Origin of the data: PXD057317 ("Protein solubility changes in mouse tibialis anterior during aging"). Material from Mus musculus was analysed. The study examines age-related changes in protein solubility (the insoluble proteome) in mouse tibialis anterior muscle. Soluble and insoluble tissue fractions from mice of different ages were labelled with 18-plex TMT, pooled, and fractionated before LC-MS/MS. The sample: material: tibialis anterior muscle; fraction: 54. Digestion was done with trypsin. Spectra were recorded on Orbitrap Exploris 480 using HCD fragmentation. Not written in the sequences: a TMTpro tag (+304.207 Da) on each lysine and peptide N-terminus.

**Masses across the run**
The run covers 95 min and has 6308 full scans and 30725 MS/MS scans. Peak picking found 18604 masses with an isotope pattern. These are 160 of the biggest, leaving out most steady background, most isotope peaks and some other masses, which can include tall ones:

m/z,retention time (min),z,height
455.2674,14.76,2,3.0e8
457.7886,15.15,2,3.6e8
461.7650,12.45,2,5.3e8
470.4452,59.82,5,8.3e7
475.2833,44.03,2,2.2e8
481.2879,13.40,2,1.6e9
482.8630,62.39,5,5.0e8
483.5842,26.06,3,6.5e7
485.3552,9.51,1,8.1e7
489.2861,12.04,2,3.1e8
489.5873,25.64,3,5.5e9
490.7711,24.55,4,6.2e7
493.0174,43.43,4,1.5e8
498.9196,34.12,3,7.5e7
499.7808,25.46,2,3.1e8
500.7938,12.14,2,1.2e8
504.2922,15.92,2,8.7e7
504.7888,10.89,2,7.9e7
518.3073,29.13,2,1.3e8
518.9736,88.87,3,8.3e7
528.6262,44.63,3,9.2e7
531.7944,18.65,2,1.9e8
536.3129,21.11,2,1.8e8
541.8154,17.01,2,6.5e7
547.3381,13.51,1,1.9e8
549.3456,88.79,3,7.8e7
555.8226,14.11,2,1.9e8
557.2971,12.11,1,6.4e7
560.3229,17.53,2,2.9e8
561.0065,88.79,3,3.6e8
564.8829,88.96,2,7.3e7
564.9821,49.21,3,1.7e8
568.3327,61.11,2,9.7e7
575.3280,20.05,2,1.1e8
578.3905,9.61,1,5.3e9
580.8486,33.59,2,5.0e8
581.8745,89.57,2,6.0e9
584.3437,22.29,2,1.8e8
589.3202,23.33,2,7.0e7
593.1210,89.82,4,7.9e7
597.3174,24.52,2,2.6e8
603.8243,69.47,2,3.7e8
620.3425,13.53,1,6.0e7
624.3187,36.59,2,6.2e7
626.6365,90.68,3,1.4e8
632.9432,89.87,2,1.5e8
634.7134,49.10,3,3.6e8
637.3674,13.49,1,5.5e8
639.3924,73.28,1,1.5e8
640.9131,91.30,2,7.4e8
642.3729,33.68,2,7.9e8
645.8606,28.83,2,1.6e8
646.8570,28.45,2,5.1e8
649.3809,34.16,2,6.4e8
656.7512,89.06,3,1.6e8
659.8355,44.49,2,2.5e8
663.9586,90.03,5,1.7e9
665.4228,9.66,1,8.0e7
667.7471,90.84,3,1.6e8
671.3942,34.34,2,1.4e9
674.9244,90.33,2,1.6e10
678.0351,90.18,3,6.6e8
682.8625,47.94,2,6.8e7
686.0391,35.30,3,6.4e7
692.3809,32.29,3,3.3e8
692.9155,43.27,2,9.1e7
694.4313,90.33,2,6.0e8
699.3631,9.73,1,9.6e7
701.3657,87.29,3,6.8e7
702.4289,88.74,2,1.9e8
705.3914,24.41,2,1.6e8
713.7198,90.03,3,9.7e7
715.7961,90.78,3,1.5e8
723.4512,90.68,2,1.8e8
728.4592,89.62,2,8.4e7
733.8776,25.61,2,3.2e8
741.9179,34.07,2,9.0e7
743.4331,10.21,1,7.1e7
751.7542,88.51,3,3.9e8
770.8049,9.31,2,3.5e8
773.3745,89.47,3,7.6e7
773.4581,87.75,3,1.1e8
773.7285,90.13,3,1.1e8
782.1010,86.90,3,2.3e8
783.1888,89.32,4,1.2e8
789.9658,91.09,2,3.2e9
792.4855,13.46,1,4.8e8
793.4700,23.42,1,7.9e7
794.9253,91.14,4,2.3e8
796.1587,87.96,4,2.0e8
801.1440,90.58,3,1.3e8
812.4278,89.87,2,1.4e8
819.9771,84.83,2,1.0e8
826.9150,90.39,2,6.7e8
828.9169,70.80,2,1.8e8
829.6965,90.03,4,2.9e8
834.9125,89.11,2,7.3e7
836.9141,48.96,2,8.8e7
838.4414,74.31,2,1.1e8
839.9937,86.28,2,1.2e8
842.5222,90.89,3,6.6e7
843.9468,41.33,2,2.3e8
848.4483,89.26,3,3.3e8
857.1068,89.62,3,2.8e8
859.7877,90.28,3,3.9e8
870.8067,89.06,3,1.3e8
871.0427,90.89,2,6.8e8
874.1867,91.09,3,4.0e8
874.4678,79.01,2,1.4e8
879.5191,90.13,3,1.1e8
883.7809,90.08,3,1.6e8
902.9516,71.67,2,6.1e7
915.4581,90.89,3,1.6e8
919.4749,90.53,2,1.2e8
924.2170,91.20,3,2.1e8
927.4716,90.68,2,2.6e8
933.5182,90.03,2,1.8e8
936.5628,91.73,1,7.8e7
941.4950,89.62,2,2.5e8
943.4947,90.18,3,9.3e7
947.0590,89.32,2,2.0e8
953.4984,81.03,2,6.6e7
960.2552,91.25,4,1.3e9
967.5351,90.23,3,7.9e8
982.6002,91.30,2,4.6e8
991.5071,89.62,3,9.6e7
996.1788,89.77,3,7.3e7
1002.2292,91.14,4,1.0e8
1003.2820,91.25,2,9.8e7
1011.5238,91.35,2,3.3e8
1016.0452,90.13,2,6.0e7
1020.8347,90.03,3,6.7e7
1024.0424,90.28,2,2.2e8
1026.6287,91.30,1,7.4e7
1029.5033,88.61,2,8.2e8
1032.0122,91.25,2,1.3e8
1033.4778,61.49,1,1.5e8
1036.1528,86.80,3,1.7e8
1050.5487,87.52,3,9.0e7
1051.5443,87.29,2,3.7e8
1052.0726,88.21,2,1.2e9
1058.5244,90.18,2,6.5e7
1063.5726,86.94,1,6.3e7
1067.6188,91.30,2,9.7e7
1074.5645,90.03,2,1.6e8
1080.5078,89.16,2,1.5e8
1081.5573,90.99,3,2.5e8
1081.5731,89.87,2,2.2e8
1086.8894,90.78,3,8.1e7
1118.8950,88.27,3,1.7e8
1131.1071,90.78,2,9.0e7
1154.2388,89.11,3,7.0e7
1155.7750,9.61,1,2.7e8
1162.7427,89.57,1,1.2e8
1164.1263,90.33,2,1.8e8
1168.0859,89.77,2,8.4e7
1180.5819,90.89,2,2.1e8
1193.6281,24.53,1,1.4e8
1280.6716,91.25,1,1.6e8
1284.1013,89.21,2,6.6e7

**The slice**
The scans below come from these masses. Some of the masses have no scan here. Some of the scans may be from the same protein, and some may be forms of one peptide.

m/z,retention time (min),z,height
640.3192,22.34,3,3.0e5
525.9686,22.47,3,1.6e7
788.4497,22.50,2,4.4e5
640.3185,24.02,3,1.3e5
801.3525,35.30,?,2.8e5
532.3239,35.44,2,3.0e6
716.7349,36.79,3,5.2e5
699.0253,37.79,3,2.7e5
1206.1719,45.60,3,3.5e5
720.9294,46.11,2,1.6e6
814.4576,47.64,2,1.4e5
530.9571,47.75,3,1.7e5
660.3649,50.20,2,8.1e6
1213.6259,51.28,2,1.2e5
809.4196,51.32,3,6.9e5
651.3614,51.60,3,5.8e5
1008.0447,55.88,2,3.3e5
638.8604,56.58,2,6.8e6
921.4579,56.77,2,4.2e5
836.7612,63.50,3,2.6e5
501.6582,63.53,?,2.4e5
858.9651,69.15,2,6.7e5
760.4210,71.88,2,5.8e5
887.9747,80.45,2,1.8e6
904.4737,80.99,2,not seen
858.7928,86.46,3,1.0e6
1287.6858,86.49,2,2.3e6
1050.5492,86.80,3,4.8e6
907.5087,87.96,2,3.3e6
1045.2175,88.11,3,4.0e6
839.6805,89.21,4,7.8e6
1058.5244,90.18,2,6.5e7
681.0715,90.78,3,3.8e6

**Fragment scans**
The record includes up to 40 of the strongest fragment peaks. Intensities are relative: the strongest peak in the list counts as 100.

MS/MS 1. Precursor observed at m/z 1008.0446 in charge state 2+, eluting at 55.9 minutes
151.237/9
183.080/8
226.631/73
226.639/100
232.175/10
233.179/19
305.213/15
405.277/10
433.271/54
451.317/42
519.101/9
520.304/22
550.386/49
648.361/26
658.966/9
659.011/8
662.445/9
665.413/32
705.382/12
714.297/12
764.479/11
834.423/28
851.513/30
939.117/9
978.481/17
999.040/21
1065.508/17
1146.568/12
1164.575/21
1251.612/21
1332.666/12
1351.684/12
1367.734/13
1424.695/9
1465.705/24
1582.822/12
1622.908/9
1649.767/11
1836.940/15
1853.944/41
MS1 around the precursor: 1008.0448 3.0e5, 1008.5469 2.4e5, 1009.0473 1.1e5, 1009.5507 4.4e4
Best candidate: QSQGESGSVSVDVK
Match confidence: firm
From: Synemin (Synm, Q70IV5)
Matched peaks: 433.27 [b1]; 550.39 [y2]; 451.32 [y1]; 665.41 [y3]; 851.51 [y5]; 834.42 [b5]; 648.36 [b3]; 1465.71 [b12]; 520.30 [b2]; 999.04 [precursor-H2O^2+]; 1164.58 [b9]; 1251.61 [b10]; 978.48 [b7]; 1065.51 [b8]; 305.21 [cleaved tag]; 1367.73 [y11]; 1146.57 [b9-H2O]; 1332.67 [b11-H2O]; 1582.82 [y13]; 705.38 [b4]; 764.48 [y4]; 405.28 [a1]

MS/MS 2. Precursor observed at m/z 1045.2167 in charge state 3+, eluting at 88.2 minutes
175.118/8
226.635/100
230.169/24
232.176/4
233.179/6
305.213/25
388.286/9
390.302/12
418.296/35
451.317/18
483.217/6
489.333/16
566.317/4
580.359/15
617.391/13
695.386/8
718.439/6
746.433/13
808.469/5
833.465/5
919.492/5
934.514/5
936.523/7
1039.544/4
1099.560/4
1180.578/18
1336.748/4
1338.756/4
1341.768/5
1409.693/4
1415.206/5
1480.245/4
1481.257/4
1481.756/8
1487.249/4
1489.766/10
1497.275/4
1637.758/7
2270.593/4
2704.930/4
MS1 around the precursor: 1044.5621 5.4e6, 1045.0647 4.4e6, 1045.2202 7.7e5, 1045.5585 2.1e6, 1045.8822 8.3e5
Best candidate: LAQESTMDVENDKQQLDEK
Match confidence: firm
From: Myosin-1 (Myh1, Q5SX40)
Matched peaks: 418.30 [b1]; 305.21 [cleaved tag]; 1180.58 [b8]; 451.32 [y1]; 489.33 [b2]; 580.36 [y2]; 617.39 [b3]; 746.43 [b4]; 390.30 [a1]; 695.39 [y3]; 1637.76 [b12]; 936.52 [y5]; 718.44 [a4]; 919.49 [y5-NH3]; 808.47 [y4]; 934.51 [b6]; 833.47 [b5]; 1039.54 [precursor-NH3^3+]; 1099.56 [b14^2+]

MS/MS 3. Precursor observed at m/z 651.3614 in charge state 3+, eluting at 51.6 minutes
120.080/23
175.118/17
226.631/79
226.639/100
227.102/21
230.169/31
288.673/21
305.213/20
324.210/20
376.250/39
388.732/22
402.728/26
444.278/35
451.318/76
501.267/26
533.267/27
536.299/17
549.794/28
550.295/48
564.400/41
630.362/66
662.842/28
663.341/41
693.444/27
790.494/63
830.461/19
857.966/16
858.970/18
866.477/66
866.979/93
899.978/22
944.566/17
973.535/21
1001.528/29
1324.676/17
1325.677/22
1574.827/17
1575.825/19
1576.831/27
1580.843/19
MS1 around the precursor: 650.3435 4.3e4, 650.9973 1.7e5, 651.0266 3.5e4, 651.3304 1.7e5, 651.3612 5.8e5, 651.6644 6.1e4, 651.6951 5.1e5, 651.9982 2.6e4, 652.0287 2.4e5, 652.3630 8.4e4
Best candidate: RDVEGM[Oxidation]GPPEIK
Match confidence: firm
From: Ryanodine receptor 1 (Ryr1, E9PZQ0)
Matched peaks: 451.32 [y1]; 790.49 [y4]; 564.40 [y2]; 444.28 [y5^2+]; 1001.53 [b7-CH4SO]; 533.27 [b7^2+]; 693.44 [y3]; 402.73 [b4^2+]; 1325.68 [b10-CH4SO iso1]; 288.67 [b2^2+]; 305.21 [cleaved tag]; 944.57 [y6]; 1324.68 [b10-CH4SO]

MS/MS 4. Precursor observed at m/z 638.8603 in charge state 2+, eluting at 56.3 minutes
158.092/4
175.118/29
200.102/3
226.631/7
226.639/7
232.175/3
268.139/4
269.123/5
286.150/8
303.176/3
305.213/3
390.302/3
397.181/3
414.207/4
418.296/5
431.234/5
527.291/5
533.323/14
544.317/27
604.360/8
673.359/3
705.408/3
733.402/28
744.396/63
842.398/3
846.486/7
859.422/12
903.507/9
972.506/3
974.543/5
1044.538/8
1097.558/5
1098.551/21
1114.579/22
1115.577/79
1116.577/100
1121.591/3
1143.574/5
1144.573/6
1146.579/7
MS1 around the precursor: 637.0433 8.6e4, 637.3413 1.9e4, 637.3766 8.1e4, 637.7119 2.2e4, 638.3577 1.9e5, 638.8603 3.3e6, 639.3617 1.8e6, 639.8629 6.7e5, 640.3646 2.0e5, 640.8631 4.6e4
Best candidate: LDAELGAQR
Match confidence: firm
From: Synemin (Synm, Q70IV5)
Matched peaks: 744.40 [y7]; 175.12 [y1]; 733.40 [b4]; 544.32 [y5]; 533.32 [b2]; 859.42 [y8]; 903.51 [b6]; 286.15 [y2-NH3]; 604.36 [b3]; 846.49 [b5]; 418.30 [b1]; 431.23 [y4]; 974.54 [b7]; 527.29 [y5-NH3]; 414.21 [y4-NH3]; 158.09 [y1-NH3]; 673.36 [y6]; 303.18 [y2]; 842.40 [y8-NH3]; 200.10 [internal AQ]; 390.30 [a1]; 305.21 [cleaved tag]; 705.41 [a4]

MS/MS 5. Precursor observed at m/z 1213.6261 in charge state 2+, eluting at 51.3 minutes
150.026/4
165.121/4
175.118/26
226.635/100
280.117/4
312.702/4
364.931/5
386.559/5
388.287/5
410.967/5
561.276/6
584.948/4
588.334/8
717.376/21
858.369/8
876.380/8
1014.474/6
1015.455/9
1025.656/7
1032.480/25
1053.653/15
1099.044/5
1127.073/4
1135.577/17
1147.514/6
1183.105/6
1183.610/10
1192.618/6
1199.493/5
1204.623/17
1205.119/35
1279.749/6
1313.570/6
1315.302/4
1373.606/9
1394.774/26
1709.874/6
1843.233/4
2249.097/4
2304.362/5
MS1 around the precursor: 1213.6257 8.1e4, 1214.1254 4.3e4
Best candidate: TQSKPEDEADEWARR
Match confidence: good
From: Isoform 2 of LIM domain-binding protein 3 (Ldb3, Q9JKS4-2) (or a close relative)
Matched peaks: 1205.12 [precursor-NH3^2+]; 1394.77 [b7]; 175.12 [y1]; 1032.48 [y8]; 717.38 [y5]; 1204.62 [precursor-H2O^2+]; 1053.65 [b4]; 1373.61 [y11]; 1015.46 [y8-NH3]; 588.33 [y4]; 1025.66 [a4]; 1709.87 [b10]; 1147.51 [y9]; 1014.47 [y8-H2O]; 1279.75 [b6]

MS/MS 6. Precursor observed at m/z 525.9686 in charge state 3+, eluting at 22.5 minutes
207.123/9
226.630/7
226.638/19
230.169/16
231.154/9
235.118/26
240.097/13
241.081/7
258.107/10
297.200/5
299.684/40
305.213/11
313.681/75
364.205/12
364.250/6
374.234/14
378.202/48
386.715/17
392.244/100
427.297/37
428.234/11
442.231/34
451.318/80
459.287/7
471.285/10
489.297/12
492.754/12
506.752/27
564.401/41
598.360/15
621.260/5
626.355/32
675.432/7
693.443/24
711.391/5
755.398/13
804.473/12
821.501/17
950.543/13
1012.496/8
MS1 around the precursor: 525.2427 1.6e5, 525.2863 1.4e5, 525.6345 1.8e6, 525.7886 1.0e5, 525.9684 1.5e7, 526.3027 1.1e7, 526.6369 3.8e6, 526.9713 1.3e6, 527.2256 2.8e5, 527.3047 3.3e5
Best candidate: SPHEQEIK
Match confidence: firm
From: Ryanodine receptor 1 (Ryr1, E9PZQ0)
Matched peaks: 392.24 [b1]; 451.32 [y1]; 313.68 [b3^2+]; 378.20 [b4^2+]; 564.40 [y2]; 442.23 [b5^2+]; 626.36 [b3]; 506.75 [b6^2+]; 235.12 [internal PH]; 693.44 [y3]; 821.50 [y4]; 598.36 [a3]; 240.10 [internal EQ-H2O]; 755.40 [b4]; 950.54 [y5]; 804.47 [y4-NH3]; 489.30 [b2]; 305.21 [cleaved tag]; 258.11 [internal EQ]; 471.29 [b2-H2O]; 207.12 [internal PH-CO]; 1012.50 [b6]; 675.43 [y3-H2O]; 364.25 [a1]; 621.26 [internal PHEQE]

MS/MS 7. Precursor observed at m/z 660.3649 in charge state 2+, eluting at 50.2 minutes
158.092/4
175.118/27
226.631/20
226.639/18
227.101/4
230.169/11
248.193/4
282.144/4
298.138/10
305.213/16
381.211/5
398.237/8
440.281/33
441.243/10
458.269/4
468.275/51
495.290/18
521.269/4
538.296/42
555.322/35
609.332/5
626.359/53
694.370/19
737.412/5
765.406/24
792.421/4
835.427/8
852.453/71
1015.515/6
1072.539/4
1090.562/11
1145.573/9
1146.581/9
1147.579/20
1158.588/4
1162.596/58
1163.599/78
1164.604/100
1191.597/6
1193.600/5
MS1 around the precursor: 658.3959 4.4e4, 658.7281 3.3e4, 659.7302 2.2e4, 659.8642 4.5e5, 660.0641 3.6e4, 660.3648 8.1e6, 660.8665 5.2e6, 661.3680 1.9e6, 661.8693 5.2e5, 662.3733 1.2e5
Best candidate: YPEAPPSVR
Match confidence: firm
From: Ubiquitin-conjugating enzyme E2 variant 1 (Ube2v1, Q9CZY3) (or a close relative)
Matched peaks: 852.45 [y8]; 626.36 [y6]; 468.28 [b1]; 538.30 [y5-NH3]; 555.32 [y5]; 440.28 [a1]; 175.12 [y1]; 765.41 [b4]; 694.37 [b3]; 305.21 [cleaved tag]; 298.14 [internal PEA]; 441.24 [y4-NH3]; 835.43 [y8-NH3]; 609.33 [y6-NH3]; 381.21 [internal PPSV]; 737.41 [a4]; 158.09 [y1-NH3]; 282.14 [internal PPS]; 458.27 [y4]; 227.10 [internal PE]

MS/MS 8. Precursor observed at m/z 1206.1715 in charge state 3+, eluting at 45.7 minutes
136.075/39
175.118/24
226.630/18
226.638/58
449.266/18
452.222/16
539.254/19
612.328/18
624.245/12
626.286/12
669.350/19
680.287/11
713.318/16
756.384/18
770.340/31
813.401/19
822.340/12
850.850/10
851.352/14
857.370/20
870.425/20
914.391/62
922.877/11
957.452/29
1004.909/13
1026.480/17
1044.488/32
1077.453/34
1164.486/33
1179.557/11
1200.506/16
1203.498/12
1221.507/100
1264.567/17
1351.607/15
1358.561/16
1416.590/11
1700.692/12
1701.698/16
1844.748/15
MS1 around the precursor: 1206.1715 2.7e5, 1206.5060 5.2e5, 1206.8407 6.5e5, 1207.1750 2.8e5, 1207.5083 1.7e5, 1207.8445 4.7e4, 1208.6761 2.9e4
Best candidate: GSYGSGGSSYGSGGGSYGSGGGGGGHGSYGSGSSSGGYR
Match confidence: firm
From: Keratin, type II cytoskeletal 1 (KRT1, P04264, Homo sapiens) (or a close relative), a common contaminant
Matched peaks: 1221.51 [y13]; 914.39 [y10]; 136.08 [imm(Y)]; 1077.45 [y11]; 1164.49 [y12]; 1044.49 [b9]; 770.34 [y8]; 957.45 [b8]; 175.12 [y1]; 857.37 [y9]; 870.43 [b7]; 813.40 [b6]; 669.35 [b4]; 539.25 [y5]; 449.27 [b2]; 756.38 [b5]; 612.33 [b3]; 1264.57 [b11]; 1026.48 [b9-H2O]; 452.22 [y4]; 1701.70 [y20 iso1]; 1358.56 [y14]; 713.32 [y7]; 1844.75 [y22]; 1351.61 [b12]; 851.35 [y20^2+ iso1]; 1203.50 [y13-H2O]; 1700.69 [y20]; 822.34 [y19^2+]; 626.29 [y6]; 922.88 [y22^2+]; 850.85 [y20^2+]

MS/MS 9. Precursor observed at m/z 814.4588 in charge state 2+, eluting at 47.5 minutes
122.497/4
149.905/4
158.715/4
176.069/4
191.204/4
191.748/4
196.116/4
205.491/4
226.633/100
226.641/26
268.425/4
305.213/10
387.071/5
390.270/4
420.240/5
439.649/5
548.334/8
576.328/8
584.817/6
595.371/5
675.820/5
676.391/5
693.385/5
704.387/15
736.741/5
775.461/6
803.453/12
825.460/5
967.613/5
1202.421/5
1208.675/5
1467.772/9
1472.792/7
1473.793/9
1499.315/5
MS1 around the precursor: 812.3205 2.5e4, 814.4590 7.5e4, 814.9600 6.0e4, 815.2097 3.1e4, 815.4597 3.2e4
Best candidate: DGVQVTESGK
Match confidence: good
From: Peroxidasin homolog (Pxdn, Q3UQ28)
Matched peaks: 704.39 [b4]; 803.45 [b5]; 305.21 [cleaved tag]; 548.33 [a3]; 576.33 [b3]; 775.46 [a5]; 676.39 [a4]; 825.46 [y5]; 595.37 [y3]; 420.24 [b1]; 1208.68 [y9]

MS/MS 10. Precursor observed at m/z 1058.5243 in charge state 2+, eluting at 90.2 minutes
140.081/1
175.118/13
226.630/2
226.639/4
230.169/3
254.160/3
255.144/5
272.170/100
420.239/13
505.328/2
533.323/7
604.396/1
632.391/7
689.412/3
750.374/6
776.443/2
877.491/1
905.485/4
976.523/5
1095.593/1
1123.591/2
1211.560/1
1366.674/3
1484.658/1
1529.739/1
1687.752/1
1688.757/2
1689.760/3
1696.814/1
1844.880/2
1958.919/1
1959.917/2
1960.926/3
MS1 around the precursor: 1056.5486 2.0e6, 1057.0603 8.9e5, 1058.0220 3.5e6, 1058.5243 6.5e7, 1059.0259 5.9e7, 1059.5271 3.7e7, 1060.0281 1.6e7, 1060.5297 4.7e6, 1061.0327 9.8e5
Best candidate: DIVGSEAFQDYVTDPR
Match confidence: firm
From: Ryanodine receptor 1 (Ryr1, E9PZQ0)
Matched peaks: 272.17 [y2]; 175.12 [y1]; 420.24 [b1]; 533.32 [b2]; 632.39 [b3]; 750.37 [y6]; 976.52 [b7]; 255.14 [y2-NH3]; 905.49 [b6]; 1366.67 [b10]; 254.16 [y2-H2O]; 689.41 [b4]; 1844.88 [b14]; 1123.59 [b8]; 505.33 [a2]; 776.44 [b5]; 1211.56 [y10]; 1696.81 [y15]; 1484.66 [y13]; 604.40 [a3]; 877.49 [a6]; 1095.59 [a8]; 1529.74 [b11]

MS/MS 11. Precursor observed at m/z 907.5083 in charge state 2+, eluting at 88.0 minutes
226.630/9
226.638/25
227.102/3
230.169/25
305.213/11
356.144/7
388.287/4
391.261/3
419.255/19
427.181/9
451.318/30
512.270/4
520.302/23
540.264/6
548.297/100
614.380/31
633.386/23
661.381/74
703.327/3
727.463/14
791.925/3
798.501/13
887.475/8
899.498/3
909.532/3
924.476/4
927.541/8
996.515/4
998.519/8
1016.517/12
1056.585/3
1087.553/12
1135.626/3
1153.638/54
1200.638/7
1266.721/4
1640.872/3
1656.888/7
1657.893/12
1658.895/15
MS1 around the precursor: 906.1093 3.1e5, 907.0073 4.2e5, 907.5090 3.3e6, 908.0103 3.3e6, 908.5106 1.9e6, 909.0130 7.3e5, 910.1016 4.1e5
Best candidate: NEIPEEALYK
Match confidence: firm
From: Plasma membrane calcium-transporting ATPase 1 (Atp2b1, G5E829)
Matched peaks: 548.30 [b2]; 661.38 [b3]; 1153.64 [y7]; 614.38 [y2]; 451.32 [y1]; 520.30 [a2]; 633.39 [a3]; 419.26 [b1]; 727.46 [y3]; 798.50 [y4]; 1087.55 [b7]; 1016.52 [b6]; 305.21 [cleaved tag]; 427.18 [internal PEEA]; 887.48 [b5]; 927.54 [y5]; 356.14 [internal PEE]; 1200.64 [b8]; 540.26 [internal PEEAL]; 1266.72 [y8]; 703.33 [internal PEEALY]; 227.10 [internal PE]; 1056.59 [y6]; 391.26 [a1]; 1135.63 [y7-H2O]; 909.53 [y5-H2O]

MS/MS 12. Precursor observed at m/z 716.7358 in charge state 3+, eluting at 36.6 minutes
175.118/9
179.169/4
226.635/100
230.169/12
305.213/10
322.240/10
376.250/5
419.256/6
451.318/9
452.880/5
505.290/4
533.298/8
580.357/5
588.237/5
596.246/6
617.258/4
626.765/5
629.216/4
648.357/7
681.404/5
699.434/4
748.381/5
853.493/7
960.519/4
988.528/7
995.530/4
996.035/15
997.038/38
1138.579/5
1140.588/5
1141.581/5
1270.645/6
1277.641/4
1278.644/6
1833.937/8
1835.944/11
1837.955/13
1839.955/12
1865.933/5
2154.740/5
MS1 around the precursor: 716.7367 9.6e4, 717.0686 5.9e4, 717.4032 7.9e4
Best candidate: AENEKDATTEK
Match confidence: good
From: Ryanodine receptor 1 (Ryr1, E9PZQ0)
Matched peaks: 305.21 [cleaved tag]; 451.32 [y1]; 853.49 [y5]; 648.36 [b6^2+]; 580.36 [y2]; 748.38 [b4]; 681.40 [y3]; 376.25 [b1]; 505.29 [b2]

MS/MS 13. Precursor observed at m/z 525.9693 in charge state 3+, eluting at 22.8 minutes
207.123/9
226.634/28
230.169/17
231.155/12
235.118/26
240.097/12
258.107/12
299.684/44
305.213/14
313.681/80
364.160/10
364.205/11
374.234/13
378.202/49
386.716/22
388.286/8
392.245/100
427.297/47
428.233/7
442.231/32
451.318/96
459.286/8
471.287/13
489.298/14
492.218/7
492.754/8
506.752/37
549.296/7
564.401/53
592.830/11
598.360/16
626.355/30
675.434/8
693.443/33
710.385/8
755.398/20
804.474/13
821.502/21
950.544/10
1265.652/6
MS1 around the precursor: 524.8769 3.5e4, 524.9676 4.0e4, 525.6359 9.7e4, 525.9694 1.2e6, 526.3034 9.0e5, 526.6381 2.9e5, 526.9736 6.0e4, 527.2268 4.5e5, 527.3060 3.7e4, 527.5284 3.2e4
The same precursor as scan 6 and at about the same time. Shared peaks include scan 6's b4^2+, b5^2+, b6^2+, y1, y2, y3, y4 and y5.
Best candidate: SPHEQEIK
Match confidence: firm
From: Ryanodine receptor 1 (Ryr1, E9PZQ0)
Matched peaks: 392.25 [b1]; 451.32 [y1]; 313.68 [b3^2+]; 564.40 [y2]; 378.20 [b4^2+]; 506.75 [b6^2+]; 693.44 [y3]; 442.23 [b5^2+]; 626.36 [b3]; 235.12 [internal PH]; 821.50 [y4]; 755.40 [b4]; 598.36 [a3]; 305.21 [cleaved tag]; 489.30 [b2]; 804.47 [y4-NH3]; 471.29 [b2-H2O]; 240.10 [internal EQ-H2O]; 258.11 [internal EQ]; 592.83 [y7^2+]; 364.16 [internal PHE]; 950.54 [y5]; 207.12 [internal PH-CO]; 675.43 [y3-H2O]; 492.22 [internal PHEQ]

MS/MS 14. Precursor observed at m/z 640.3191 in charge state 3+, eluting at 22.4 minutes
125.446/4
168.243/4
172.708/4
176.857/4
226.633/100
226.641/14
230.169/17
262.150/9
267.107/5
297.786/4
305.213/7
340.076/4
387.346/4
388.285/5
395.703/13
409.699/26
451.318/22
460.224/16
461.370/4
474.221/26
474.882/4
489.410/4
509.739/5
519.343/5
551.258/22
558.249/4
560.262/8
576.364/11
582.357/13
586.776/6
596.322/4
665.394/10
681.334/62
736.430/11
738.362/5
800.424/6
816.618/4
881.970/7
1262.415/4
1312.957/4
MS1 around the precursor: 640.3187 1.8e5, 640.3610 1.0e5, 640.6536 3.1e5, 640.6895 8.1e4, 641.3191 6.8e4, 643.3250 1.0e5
Best candidate: SSSDHEATAM[Oxidation]MK
Match confidence: good
From: Outer mitochondrial transmembrane helix translocase (Atad1, Q9D5T0)
Matched peaks: 681.33 [b4]; 474.22 [b6^2+]; 409.70 [b5^2+]; 551.26 [b8-H2O^2+]; 451.32 [y1]; 582.36 [y2]; 736.43 [y4-CH4SO]; 665.39 [y3-CH4SO]; 560.26 [b8^2+]; 305.21 [cleaved tag]; 800.42 [y4]; 586.78 [b9-H2O^2+]; 509.74 [b7^2+]

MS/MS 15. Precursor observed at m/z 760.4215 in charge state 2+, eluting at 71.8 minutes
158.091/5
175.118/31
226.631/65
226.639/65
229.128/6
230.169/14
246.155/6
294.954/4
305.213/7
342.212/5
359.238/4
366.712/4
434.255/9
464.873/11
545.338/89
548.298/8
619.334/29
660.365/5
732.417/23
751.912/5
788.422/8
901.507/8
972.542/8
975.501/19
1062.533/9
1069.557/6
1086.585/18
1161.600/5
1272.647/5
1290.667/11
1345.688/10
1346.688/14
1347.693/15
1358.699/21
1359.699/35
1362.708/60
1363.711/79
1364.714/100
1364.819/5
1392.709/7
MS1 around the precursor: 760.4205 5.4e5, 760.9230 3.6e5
Best candidate: ENALQDSVLAR
Match confidence: firm
From: Utrophin (Utrn, E9Q6R7)
Matched peaks: 545.34 [y5]; 175.12 [y1]; 619.33 [b3]; 732.42 [b4]; 975.50 [b6]; 1086.59 [y10]; 434.26 [b1]; 1062.53 [b7]; 972.54 [y9]; 548.30 [b2]; 901.51 [y8]; 788.42 [y7]; 305.21 [cleaved tag]; 1069.56 [y10-NH3]; 246.16 [y2]; 229.13 [y2-NH3]; 1161.60 [b8]; 751.91 [precursor-NH3^2+]; 660.37 [y6]; 158.09 [y1-NH3]; 342.21 [y3-NH3]; 359.24 [y3]

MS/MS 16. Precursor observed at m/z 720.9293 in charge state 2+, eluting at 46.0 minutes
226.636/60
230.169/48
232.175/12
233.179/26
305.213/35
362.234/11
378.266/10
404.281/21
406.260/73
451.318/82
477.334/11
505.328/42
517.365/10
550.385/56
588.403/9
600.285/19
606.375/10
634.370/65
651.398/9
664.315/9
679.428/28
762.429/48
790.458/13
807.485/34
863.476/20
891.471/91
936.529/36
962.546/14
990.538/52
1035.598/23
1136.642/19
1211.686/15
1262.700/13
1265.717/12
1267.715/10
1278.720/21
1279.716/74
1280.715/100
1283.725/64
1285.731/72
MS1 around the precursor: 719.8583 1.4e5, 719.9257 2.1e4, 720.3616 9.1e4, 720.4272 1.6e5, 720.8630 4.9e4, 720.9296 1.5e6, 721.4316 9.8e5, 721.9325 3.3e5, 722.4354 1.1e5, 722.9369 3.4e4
Best candidate: TVEQEVK
Match confidence: firm
From: Triadin (Trdn, E9Q9K5)
Matched peaks: 891.47 [b5]; 451.32 [y1]; 406.26 [b1]; 634.37 [b3]; 550.39 [y2]; 990.54 [b6]; 762.43 [b4]; 505.33 [b2]; 936.53 [y5]; 305.21 [cleaved tag]; 807.49 [y4]; 679.43 [y3]; 1035.60 [y6]; 863.48 [a5]; 962.55 [a6]; 790.46 [y4-NH3]; 477.33 [a2]; 378.27 [a1]; 606.38 [a3]

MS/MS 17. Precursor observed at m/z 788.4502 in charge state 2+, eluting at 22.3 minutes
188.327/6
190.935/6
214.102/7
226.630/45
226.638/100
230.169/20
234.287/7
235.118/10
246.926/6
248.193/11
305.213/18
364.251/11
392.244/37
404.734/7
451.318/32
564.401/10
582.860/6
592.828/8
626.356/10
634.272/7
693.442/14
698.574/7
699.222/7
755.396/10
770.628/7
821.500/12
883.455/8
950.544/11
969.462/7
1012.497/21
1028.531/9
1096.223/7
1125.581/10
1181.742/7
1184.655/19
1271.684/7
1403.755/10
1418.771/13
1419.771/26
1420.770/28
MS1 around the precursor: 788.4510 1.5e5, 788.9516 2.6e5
Same neutral mass as scan 13, at another charge and at about the same time. Shared peaks include scan 13's b3, b4, y1, y2, y3, y4, y5 and y7^2+.
Best candidate: SPHEQEIK
Match confidence: firm
From: Ryanodine receptor 1 (Ryr1, E9PZQ0)
Matched peaks: 392.24 [b1]; 451.32 [y1]; 1012.50 [b6]; 1184.66 [y7]; 305.21 [cleaved tag]; 693.44 [y3]; 821.50 [y4]; 950.54 [y5]; 364.25 [a1]; 626.36 [b3]; 1125.58 [b7]; 755.40 [b4]; 564.40 [y2]; 883.46 [b5]; 592.83 [y7^2+]

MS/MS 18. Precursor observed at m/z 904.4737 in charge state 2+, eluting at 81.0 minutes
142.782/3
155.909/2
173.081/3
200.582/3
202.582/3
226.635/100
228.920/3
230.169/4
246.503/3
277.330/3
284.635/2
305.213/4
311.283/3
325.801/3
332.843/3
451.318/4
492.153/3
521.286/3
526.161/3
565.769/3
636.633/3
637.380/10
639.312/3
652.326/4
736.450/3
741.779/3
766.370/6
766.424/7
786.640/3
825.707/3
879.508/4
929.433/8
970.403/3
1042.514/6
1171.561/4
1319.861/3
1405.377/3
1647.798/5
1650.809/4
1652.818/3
Best candidate: SEMNYIEGEK
Match confidence: firm
From: Sorbin and SH3 domain containing 1 (Sorbs1, A0A286YCI8)
Matched peaks: 637.38 [y3]; 929.43 [b5]; 766.42 [y4]; 1042.51 [b6]; 766.37 [b4]; 451.32 [y1]; 305.21 [cleaved tag]; 1171.56 [b7]; 652.33 [b3]; 879.51 [y5]; 521.29 [b2]

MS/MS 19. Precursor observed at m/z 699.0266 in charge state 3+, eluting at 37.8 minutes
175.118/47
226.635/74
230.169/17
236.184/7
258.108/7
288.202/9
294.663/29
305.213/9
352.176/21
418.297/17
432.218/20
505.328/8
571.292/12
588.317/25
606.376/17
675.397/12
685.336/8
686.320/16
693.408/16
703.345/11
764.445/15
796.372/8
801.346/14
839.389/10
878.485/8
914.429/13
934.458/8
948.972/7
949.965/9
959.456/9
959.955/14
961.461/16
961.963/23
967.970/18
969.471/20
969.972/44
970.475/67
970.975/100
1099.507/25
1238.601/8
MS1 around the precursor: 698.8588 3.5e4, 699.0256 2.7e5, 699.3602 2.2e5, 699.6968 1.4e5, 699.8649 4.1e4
Best candidate: LSTSANTGQIDDRQER
Match confidence: firm
From: Solute carrier family 41 member 3 (Slc41a3, Q921R8)
Matched peaks: 175.12 [y1]; 294.66 [y4^2+]; 1099.51 [y9-NH3]; 588.32 [y4]; 352.18 [y5^2+]; 432.22 [y3]; 418.30 [b1]; 606.38 [b3]; 693.41 [b4]; 686.32 [y5-NH3]; 764.45 [b5]; 801.35 [y6-NH3]; 914.43 [y7-NH3]; 571.29 [y4-NH3]; 675.40 [b4-H2O]; 703.35 [y5]; 839.39 [y15^2+]; 305.21 [cleaved tag]; 685.34 [y5-H2O]; 505.33 [b2]; 878.49 [b6]; 258.11 [internal QE]

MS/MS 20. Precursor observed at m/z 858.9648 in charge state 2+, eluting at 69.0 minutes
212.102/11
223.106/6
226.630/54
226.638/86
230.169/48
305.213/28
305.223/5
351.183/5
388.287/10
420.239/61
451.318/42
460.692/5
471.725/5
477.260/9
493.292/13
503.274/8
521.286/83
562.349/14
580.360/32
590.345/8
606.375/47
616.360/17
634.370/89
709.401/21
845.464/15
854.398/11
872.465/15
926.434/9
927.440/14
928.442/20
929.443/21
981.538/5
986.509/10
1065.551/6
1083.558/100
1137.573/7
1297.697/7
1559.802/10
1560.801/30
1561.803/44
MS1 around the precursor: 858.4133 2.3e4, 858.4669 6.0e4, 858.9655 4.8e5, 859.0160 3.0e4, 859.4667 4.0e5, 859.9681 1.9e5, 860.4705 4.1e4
Best candidate: DTLPNYEEK
Match confidence: firm
From: Acireductone dioxygenase (Adi1, Q99JT9)
Matched peaks: 1083.56 [y6]; 634.37 [b3]; 521.29 [b2]; 420.24 [b1]; 606.38 [a3]; 451.32 [y1]; 580.36 [y2]; 305.21 [cleaved tag]; 709.40 [y3]; 616.36 [b3-H2O]; 872.47 [y4]; 845.46 [b5]; 562.35 [y2-H2O]; 493.29 [a2]; 212.10 [internal PN]; 986.51 [y5]; 503.27 [b2-H2O]; 1137.57 [b7]; 1297.70 [y8]; 1065.55 [y6-H2O]

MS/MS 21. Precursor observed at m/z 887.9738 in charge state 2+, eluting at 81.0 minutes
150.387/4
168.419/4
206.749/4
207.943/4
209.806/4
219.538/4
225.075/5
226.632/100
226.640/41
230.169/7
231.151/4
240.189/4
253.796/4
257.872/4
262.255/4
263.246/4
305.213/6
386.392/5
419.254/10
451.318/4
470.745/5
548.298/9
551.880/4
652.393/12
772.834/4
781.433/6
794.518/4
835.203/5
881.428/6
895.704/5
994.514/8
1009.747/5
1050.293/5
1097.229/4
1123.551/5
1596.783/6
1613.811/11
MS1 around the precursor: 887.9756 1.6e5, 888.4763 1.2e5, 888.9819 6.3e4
Best candidate: NEFGELESNK
Match confidence: firm
From: Protein-glutamine gamma-glutamyltransferase 2 (Tgm2, P21981)
Matched peaks: 652.39 [y3]; 419.25 [b1]; 548.30 [b2]; 994.51 [b6]; 305.21 [cleaved tag]; 881.43 [b5]; 781.43 [y4]; 1123.55 [b7]; 451.32 [y1]

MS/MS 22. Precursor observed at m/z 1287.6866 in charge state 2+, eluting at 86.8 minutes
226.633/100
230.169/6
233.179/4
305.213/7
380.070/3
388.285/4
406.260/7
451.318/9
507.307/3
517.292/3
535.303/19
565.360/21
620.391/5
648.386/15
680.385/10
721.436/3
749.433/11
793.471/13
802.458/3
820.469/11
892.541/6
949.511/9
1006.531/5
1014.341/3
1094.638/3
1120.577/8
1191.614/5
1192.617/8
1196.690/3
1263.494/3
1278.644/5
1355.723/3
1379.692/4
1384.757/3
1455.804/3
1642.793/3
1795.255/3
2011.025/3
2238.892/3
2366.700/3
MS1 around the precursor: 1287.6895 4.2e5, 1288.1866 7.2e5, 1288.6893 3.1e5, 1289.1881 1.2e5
Best candidate: TEITAEGNASTTTTVIDNK
Match confidence: firm
From: Triadin (Trdn, E9Q9K5)
Matched peaks: 565.36 [y2]; 535.30 [b2]; 648.39 [b3]; 793.47 [y4]; 820.47 [b5]; 749.43 [b4]; 680.39 [y3]; 949.51 [b6]; 451.32 [y1]; 1120.58 [b8]; 305.21 [cleaved tag]; 406.26 [b1]; 892.54 [y5]; 620.39 [a3]; 1006.53 [b7]; 1191.61 [b9]; 1278.64 [b10]; 1379.69 [b11]; 802.46 [b5-H2O]; 721.44 [a4]; 507.31 [a2]; 1094.64 [y7]; 517.29 [b2-H2O]

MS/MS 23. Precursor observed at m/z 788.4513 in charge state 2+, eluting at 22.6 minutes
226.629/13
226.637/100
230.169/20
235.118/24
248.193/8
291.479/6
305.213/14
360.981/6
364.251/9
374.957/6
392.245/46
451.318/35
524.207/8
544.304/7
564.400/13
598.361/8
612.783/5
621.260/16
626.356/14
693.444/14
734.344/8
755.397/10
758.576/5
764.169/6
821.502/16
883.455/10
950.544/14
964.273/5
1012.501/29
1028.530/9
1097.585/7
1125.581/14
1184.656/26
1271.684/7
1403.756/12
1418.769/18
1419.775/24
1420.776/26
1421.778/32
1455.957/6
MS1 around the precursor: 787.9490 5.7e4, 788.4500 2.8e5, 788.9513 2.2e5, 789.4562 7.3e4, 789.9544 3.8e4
Same neutral mass as scan 13, in a different charge state and at about the same time. The peaks in common include scan 13's b1, b3, b4, y1, y2, y3, y4 and y5.
Best candidate: SPHEQEIK
Match confidence: firm
From: Ryanodine receptor 1 (Ryr1, E9PZQ0)
Matched peaks: 392.25 [b1]; 451.32 [y1]; 1012.50 [b6]; 1184.66 [y7]; 235.12 [internal PH]; 621.26 [internal PHEQE]; 821.50 [y4]; 305.21 [cleaved tag]; 693.44 [y3]; 950.54 [y5]; 1125.58 [b7]; 626.36 [b3]; 564.40 [y2]; 755.40 [b4]; 883.46 [b5]; 364.25 [a1]; 598.36 [a3]; 524.21 [internal HEQE]; 734.34 [internal PHEQEI]; 1097.59 [a7]; 544.30 [y6^2+]

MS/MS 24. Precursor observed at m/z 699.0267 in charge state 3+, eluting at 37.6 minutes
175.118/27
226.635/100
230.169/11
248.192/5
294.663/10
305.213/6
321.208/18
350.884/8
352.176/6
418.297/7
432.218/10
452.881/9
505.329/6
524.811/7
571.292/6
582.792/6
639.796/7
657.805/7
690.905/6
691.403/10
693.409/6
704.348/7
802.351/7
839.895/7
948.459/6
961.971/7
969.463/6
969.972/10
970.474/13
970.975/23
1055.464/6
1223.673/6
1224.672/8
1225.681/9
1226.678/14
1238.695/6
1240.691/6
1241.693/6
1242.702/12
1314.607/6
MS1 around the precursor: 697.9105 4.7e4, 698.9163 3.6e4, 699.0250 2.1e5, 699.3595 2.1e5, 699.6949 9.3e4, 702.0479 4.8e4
Same precursor as scan 19 and at about the same time. Shared peaks include scan 19's b1, b2, b4, y1, y3, y4^2+ and y5^2+.
Best candidate: LSTSANTGQIDDRQER
Match confidence: good
From: Solute carrier family 41 member 3 (Slc41a3, Q921R8)
Matched peaks: 175.12 [y1]; 294.66 [y4^2+]; 432.22 [y3]; 657.81 [y11-NH3^2+]; 418.30 [b1]; 505.33 [b2]; 305.21 [cleaved tag]; 352.18 [y5^2+]; 571.29 [y4-NH3]; 693.41 [b4]; 1314.61 [y11-NH3]

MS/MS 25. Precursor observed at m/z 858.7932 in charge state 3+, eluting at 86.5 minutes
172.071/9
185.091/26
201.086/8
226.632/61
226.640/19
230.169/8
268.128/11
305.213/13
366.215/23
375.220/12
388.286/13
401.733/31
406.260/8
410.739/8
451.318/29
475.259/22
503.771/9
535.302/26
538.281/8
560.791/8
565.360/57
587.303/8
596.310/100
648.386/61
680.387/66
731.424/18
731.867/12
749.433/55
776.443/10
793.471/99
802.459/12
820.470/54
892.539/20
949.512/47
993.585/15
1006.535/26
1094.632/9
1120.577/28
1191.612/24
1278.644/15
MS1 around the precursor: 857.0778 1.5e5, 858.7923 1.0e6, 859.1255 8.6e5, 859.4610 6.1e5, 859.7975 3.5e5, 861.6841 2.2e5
Same neutral mass as scan 22, in a different charge state and at about the same time. The peaks in common include scan 22's b9, b10, y1, y2, y3, y4, y5 and y7.
Best candidate: TEITAEGNASTTTTVIDNK
Match confidence: firm
From: Triadin (Trdn, E9Q9K5)
Matched peaks: 793.47 [y4]; 680.39 [y3]; 648.39 [b3]; 565.36 [y2]; 749.43 [b4]; 820.47 [b5]; 949.51 [b6]; 451.32 [y1]; 1120.58 [b8]; 535.30 [b2]; 1006.54 [b7]; 1191.61 [b9]; 892.54 [y5]; 731.42 [b4-H2O]; 993.59 [y6]; 1278.64 [b10]; 305.21 [cleaved tag]; 802.46 [b5-H2O]; 776.44 [y4-NH3]; 1094.63 [y7]; 172.07 [internal GN]; 406.26 [b1]; 201.09 [internal AE]

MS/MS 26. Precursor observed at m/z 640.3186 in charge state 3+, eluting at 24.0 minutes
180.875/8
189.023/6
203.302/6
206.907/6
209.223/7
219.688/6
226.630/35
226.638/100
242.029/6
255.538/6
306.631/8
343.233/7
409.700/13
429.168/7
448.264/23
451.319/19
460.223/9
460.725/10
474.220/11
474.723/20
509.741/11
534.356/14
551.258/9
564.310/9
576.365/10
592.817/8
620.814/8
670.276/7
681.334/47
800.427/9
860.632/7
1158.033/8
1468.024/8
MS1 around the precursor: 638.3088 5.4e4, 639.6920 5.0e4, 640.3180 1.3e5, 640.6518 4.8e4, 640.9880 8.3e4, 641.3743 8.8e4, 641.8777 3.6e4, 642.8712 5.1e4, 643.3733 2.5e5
The same precursor as scan 14, but 2 min later. A modification may sit on another residue here, which would move the fragments between the two sites. Shared peaks include scan 14's b4, b5^2+, b6^2+, b7^2+, y1 and y4.
Best candidate: SSSDHEATAMM[Oxidation]K
Match confidence: tentative
Competing matches: SSSDHEATAM[Oxidation]MK (tentative)
The site of the modification is ambiguous.
From: Outer mitochondrial transmembrane helix translocase (Atad1, Q9D5T0)
Matched peaks (first sequence): 681.33 [b4]; 451.32 [y1]; 534.36 [y2-CH4SO]; 409.70 [b5^2+]; 474.22 [b6^2+]; 509.74 [b7^2+]; 800.43 [y4]; 551.26 [b8-H2O^2+]

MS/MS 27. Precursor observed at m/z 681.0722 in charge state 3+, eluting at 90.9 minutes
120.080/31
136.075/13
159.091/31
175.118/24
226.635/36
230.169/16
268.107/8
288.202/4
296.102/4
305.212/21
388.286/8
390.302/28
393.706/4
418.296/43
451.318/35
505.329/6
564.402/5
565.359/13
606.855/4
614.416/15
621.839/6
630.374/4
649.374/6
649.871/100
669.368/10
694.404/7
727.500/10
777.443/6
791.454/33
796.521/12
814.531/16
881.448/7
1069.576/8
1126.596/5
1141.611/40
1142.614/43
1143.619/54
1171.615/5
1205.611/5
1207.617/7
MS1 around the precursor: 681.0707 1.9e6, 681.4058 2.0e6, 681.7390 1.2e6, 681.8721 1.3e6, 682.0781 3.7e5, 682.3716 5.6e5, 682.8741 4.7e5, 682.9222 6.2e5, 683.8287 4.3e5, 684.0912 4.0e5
Best candidate: LPVLSWIHPENK
Match confidence: firm
From: Myotubularin (Mtm1, Q9Z2C5)
Matched peaks: 418.30 [b1]; 451.32 [y1]; 791.45 [y4]; 159.09 [imm(W)]; 390.30 [a1]; 305.21 [cleaved tag]; 814.53 [b5]; 614.42 [b3]; 565.36 [y2]; 796.52 [b5-H2O]; 727.50 [b4]; 694.40 [y3]

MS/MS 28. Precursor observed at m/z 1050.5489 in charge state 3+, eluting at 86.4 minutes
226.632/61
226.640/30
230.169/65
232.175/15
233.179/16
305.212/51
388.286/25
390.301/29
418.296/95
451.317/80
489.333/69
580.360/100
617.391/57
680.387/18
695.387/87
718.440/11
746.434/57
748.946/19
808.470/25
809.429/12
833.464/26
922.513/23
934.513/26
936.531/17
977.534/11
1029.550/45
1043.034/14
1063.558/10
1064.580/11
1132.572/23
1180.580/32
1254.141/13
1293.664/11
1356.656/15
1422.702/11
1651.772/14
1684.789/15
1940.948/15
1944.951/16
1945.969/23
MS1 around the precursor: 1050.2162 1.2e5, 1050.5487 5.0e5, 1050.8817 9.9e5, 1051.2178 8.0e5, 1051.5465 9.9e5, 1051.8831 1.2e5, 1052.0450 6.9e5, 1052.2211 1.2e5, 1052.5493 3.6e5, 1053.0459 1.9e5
Relative to scan 2, the neutral mass is about 16.00 Da heavier. Shared peaks include scan 2's b4, b5, b6, y1, y2, y3, y4 and y5.
Best candidate: LAQESTM[Oxidation]DVENDKQQLDEK
Match confidence: firm
From: Myosin-1 (Myh1, Q5SX40)
Matched peaks: 580.36 [y2]; 418.30 [b1]; 695.39 [y3]; 451.32 [y1]; 489.33 [b2]; 617.39 [b3]; 746.43 [b4]; 305.21 [cleaved tag]; 390.30 [a1]; 833.46 [b5]; 934.51 [b6]; 808.47 [y4]; 1132.57 [b8-CH4SO]; 748.95 [y7^2+]; 936.53 [y5]; 718.44 [a4]; 977.53 [y11^2+]; 1064.58 [y6]

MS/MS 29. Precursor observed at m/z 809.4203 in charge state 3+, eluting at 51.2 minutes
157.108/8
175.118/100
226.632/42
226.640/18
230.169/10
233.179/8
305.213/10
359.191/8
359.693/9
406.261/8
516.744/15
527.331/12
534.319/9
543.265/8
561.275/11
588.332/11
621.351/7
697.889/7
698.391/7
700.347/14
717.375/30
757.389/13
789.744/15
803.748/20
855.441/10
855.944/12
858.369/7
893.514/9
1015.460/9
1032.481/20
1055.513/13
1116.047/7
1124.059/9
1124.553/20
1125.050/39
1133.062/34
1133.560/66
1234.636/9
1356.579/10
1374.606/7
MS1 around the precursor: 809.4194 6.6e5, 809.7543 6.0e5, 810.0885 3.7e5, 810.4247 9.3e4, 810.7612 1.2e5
The same neutral mass as scan 5, at another charge and at about the same time. Recurring here: scan 5's y1, y4, y5 and y8.
Best candidate: TQSKPEDEADEWARR
Match confidence: firm
From: Isoform 2 of LIM domain-binding protein 3 (Ldb3, Q9JKS4-2) (or a close relative)
Matched peaks: 175.12 [y1]; 717.38 [y5]; 1032.48 [y8]; 803.75 [precursor-NH3^3+]; 516.74 [y8^2+]; 700.35 [y5-NH3]; 855.94 [b10^2+ iso1]; 527.33 [b4^2+]; 588.33 [y4]; 1356.58 [y11-NH3]; 305.21 [cleaved tag]; 855.44 [b10^2+]; 534.32 [b2]; 1015.46 [y8-NH3]; 359.19 [y5^2+]; 406.26 [b1]; 157.11 [y1-H2O]; 543.27 [internal EWAR]; 621.35 [b3]; 698.39 [b7^2+ iso1]; 697.89 [b7^2+]

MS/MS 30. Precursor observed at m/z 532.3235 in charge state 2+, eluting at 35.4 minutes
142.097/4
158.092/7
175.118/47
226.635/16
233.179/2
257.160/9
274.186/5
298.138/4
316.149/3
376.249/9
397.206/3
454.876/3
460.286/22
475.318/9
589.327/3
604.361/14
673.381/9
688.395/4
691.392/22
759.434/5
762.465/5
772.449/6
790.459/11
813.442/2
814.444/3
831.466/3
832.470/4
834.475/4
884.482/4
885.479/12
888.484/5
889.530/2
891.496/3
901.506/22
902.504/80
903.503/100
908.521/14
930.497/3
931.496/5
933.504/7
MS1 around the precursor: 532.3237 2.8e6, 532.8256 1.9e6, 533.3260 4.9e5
Best candidate: AVESVVR
Match confidence: firm
From: Synemin (Synm, Q70IV5)
Matched peaks: 175.12 [y1]; 691.39 [b4]; 460.29 [y4]; 604.36 [b3]; 790.46 [b5]; 673.38 [b4-H2O]; 257.16 [y2-NH3]; 376.25 [b1]; 475.32 [b2]; 158.09 [y1-NH3]; 772.45 [b5-H2O]; 274.19 [y2]; 762.47 [a5]; 688.40 [y6]; 298.14 [internal VES-H2O]; 589.33 [y5]; 316.15 [internal VES]; 889.53 [b6]

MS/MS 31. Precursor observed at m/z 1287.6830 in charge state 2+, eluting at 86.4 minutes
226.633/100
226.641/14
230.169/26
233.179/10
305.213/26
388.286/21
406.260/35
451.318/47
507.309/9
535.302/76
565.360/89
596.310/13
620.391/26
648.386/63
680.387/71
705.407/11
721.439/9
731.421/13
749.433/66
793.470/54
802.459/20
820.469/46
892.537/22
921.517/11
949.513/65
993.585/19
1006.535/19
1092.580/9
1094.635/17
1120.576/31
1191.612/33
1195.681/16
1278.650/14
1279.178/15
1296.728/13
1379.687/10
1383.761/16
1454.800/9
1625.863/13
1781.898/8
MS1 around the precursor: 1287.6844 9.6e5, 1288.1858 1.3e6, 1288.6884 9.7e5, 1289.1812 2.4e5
The same neutral mass as scan 25, at another charge and at about the same time. Shared peaks include scan 25's b10, y1, y2, y3, y4, y5, y6 and y7.
Best candidate: TEITAEGNASTTTTVIDNK
Match confidence: firm
From: Triadin (Trdn, E9Q9K5)
Matched peaks: 565.36 [y2]; 535.30 [b2]; 680.39 [y3]; 749.43 [b4]; 949.51 [b6]; 648.39 [b3]; 793.47 [y4]; 451.32 [y1]; 820.47 [b5]; 406.26 [b1]; 1191.61 [b9]; 1120.58 [b8]; 305.21 [cleaved tag]; 620.39 [a3]; 892.54 [y5]; 802.46 [b5-H2O]; 1006.54 [b7]; 993.59 [y6]; 1094.64 [y7]; 1195.68 [y8]; 1383.76 [y10]; 1279.18 [precursor-NH3^2+]; 1278.65 [b10]; 1625.86 [y13]; 1296.73 [y9]; 731.42 [b4-H2O]; 921.52 [a6]; 1379.69 [b11]; 1454.80 [y11]; 507.31 [a2]; 1092.58 [a8]; 721.44 [a4]; 1781.90 [b15]

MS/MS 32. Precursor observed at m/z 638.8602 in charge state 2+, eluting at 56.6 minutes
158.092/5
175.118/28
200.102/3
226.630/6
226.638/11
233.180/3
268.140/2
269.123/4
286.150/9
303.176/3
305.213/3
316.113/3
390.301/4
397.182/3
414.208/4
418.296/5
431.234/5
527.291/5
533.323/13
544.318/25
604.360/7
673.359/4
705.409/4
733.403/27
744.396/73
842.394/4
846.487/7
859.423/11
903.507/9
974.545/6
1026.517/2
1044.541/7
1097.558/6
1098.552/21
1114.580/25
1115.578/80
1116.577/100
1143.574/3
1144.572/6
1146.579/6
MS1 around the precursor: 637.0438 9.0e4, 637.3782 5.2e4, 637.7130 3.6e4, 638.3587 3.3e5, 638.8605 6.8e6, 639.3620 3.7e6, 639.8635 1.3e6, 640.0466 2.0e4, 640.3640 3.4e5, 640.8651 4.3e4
Same precursor as scan 4 and at about the same time. Recurring here: scan 4's b7, y1, y2, y4, y5, y6, y7 and y8.
Best candidate: LDAELGAQR
Match confidence: firm
From: Synemin (Synm, Q70IV5)
Matched peaks: 744.40 [y7]; 175.12 [y1]; 733.40 [b4]; 544.32 [y5]; 533.32 [b2]; 859.42 [y8]; 286.15 [y2-NH3]; 903.51 [b6]; 604.36 [b3]; 846.49 [b5]; 974.55 [b7]; 431.23 [y4]; 418.30 [b1]; 158.09 [y1-NH3]; 527.29 [y5-NH3]; 705.41 [a4]; 390.30 [a1]; 414.21 [y4-NH3]; 673.36 [y6]; 842.39 [y8-NH3]; 303.18 [y2]; 200.10 [internal AQ]; 305.21 [cleaved tag]; 316.11 [internal DAE]

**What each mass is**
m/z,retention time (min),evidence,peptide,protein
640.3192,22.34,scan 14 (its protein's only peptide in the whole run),SSSDHEATAM[Oxidation]MK,Atad1 (rests on one peptide)
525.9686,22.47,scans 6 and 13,SPHEQEIK,Ryr1
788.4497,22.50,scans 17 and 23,SPHEQEIK,Ryr1
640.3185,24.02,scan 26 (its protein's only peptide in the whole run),SSSDHEATAMM[Oxidation]K (site uncertain),Atad1 (rests on one peptide)
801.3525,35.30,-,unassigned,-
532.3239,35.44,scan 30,AVESVVR,Synm
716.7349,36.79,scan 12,AENEKDATTEK,Ryr1
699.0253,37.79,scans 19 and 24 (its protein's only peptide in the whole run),LSTSANTGQIDDRQER,Slc41a3 (rests on one peptide)
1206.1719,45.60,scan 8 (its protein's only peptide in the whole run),GSYGSGGSSYGSGGGSYGSGGGGGGHGSYGSGSSSGGYR,"KRT1 of Homo sapiens (or a close relative), a contaminant (rests on one peptide)"
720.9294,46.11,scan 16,TVEQEVK,Trdn
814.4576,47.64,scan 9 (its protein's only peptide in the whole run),DGVQVTESGK,Pxdn (rests on one peptide)
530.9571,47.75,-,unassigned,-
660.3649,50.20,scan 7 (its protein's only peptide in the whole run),YPEAPPSVR,Ube2v1 (or a close relative) (rests on one peptide)
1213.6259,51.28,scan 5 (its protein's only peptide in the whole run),TQSKPEDEADEWARR,Ldb3 (or a close relative) (rests on one peptide)
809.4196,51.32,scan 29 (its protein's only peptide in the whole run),TQSKPEDEADEWARR,Ldb3 (or a close relative) (rests on one peptide)
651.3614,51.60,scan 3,RDVEGM[Oxidation]GPPEIK,Ryr1
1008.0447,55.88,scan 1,QSQGESGSVSVDVK,Synm
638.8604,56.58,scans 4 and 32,LDAELGAQR,Synm
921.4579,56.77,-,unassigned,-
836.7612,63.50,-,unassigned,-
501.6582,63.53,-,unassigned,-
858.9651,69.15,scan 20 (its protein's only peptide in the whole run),DTLPNYEEK,Adi1 (rests on one peptide)
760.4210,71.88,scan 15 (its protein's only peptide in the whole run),ENALQDSVLAR,Utrn (rests on one peptide)
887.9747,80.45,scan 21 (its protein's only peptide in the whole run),NEFGELESNK,Tgm2 (rests on one peptide)
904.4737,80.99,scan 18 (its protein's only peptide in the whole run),SEMNYIEGEK,Sorbs1 (rests on one peptide)
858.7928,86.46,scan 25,TEITAEGNASTTTTVIDNK,Trdn
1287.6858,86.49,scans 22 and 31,TEITAEGNASTTTTVIDNK,Trdn
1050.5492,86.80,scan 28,LAQESTM[Oxidation]DVENDKQQLDEK,Myh1
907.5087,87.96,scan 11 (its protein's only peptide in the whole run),NEIPEEALYK,Atp2b1 (rests on one peptide)
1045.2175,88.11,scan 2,LAQESTMDVENDKQQLDEK,Myh1
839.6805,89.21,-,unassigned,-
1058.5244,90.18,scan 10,DIVGSEAFQDYVTDPR,Ryr1
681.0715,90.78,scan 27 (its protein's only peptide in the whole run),LPVLSWIHPENK,Mtm1 (rests on one peptide)

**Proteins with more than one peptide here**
- Scans 1, 4, 30 and 32: 3 peptides of Synemin (Synm, Q70IV5). These scans cover residues 109-117, 974-987 and 1030-1036 of its 1561 residues.
- Scans 3, 6, 10, 12, 13, 17 and 23: 4 peptides of Ryanodine receptor 1 (Ryr1, E9PZQ0). These scans cover residues 330-341, 1374-1384, 2990-2997 and 4073-4088 of its 5035 residues.
- Scans 16, 22, 25 and 31: 2 peptides of Triadin (Trdn, E9Q9K5). These scans cover residues 2-20 and 446-452 of its 693 residues.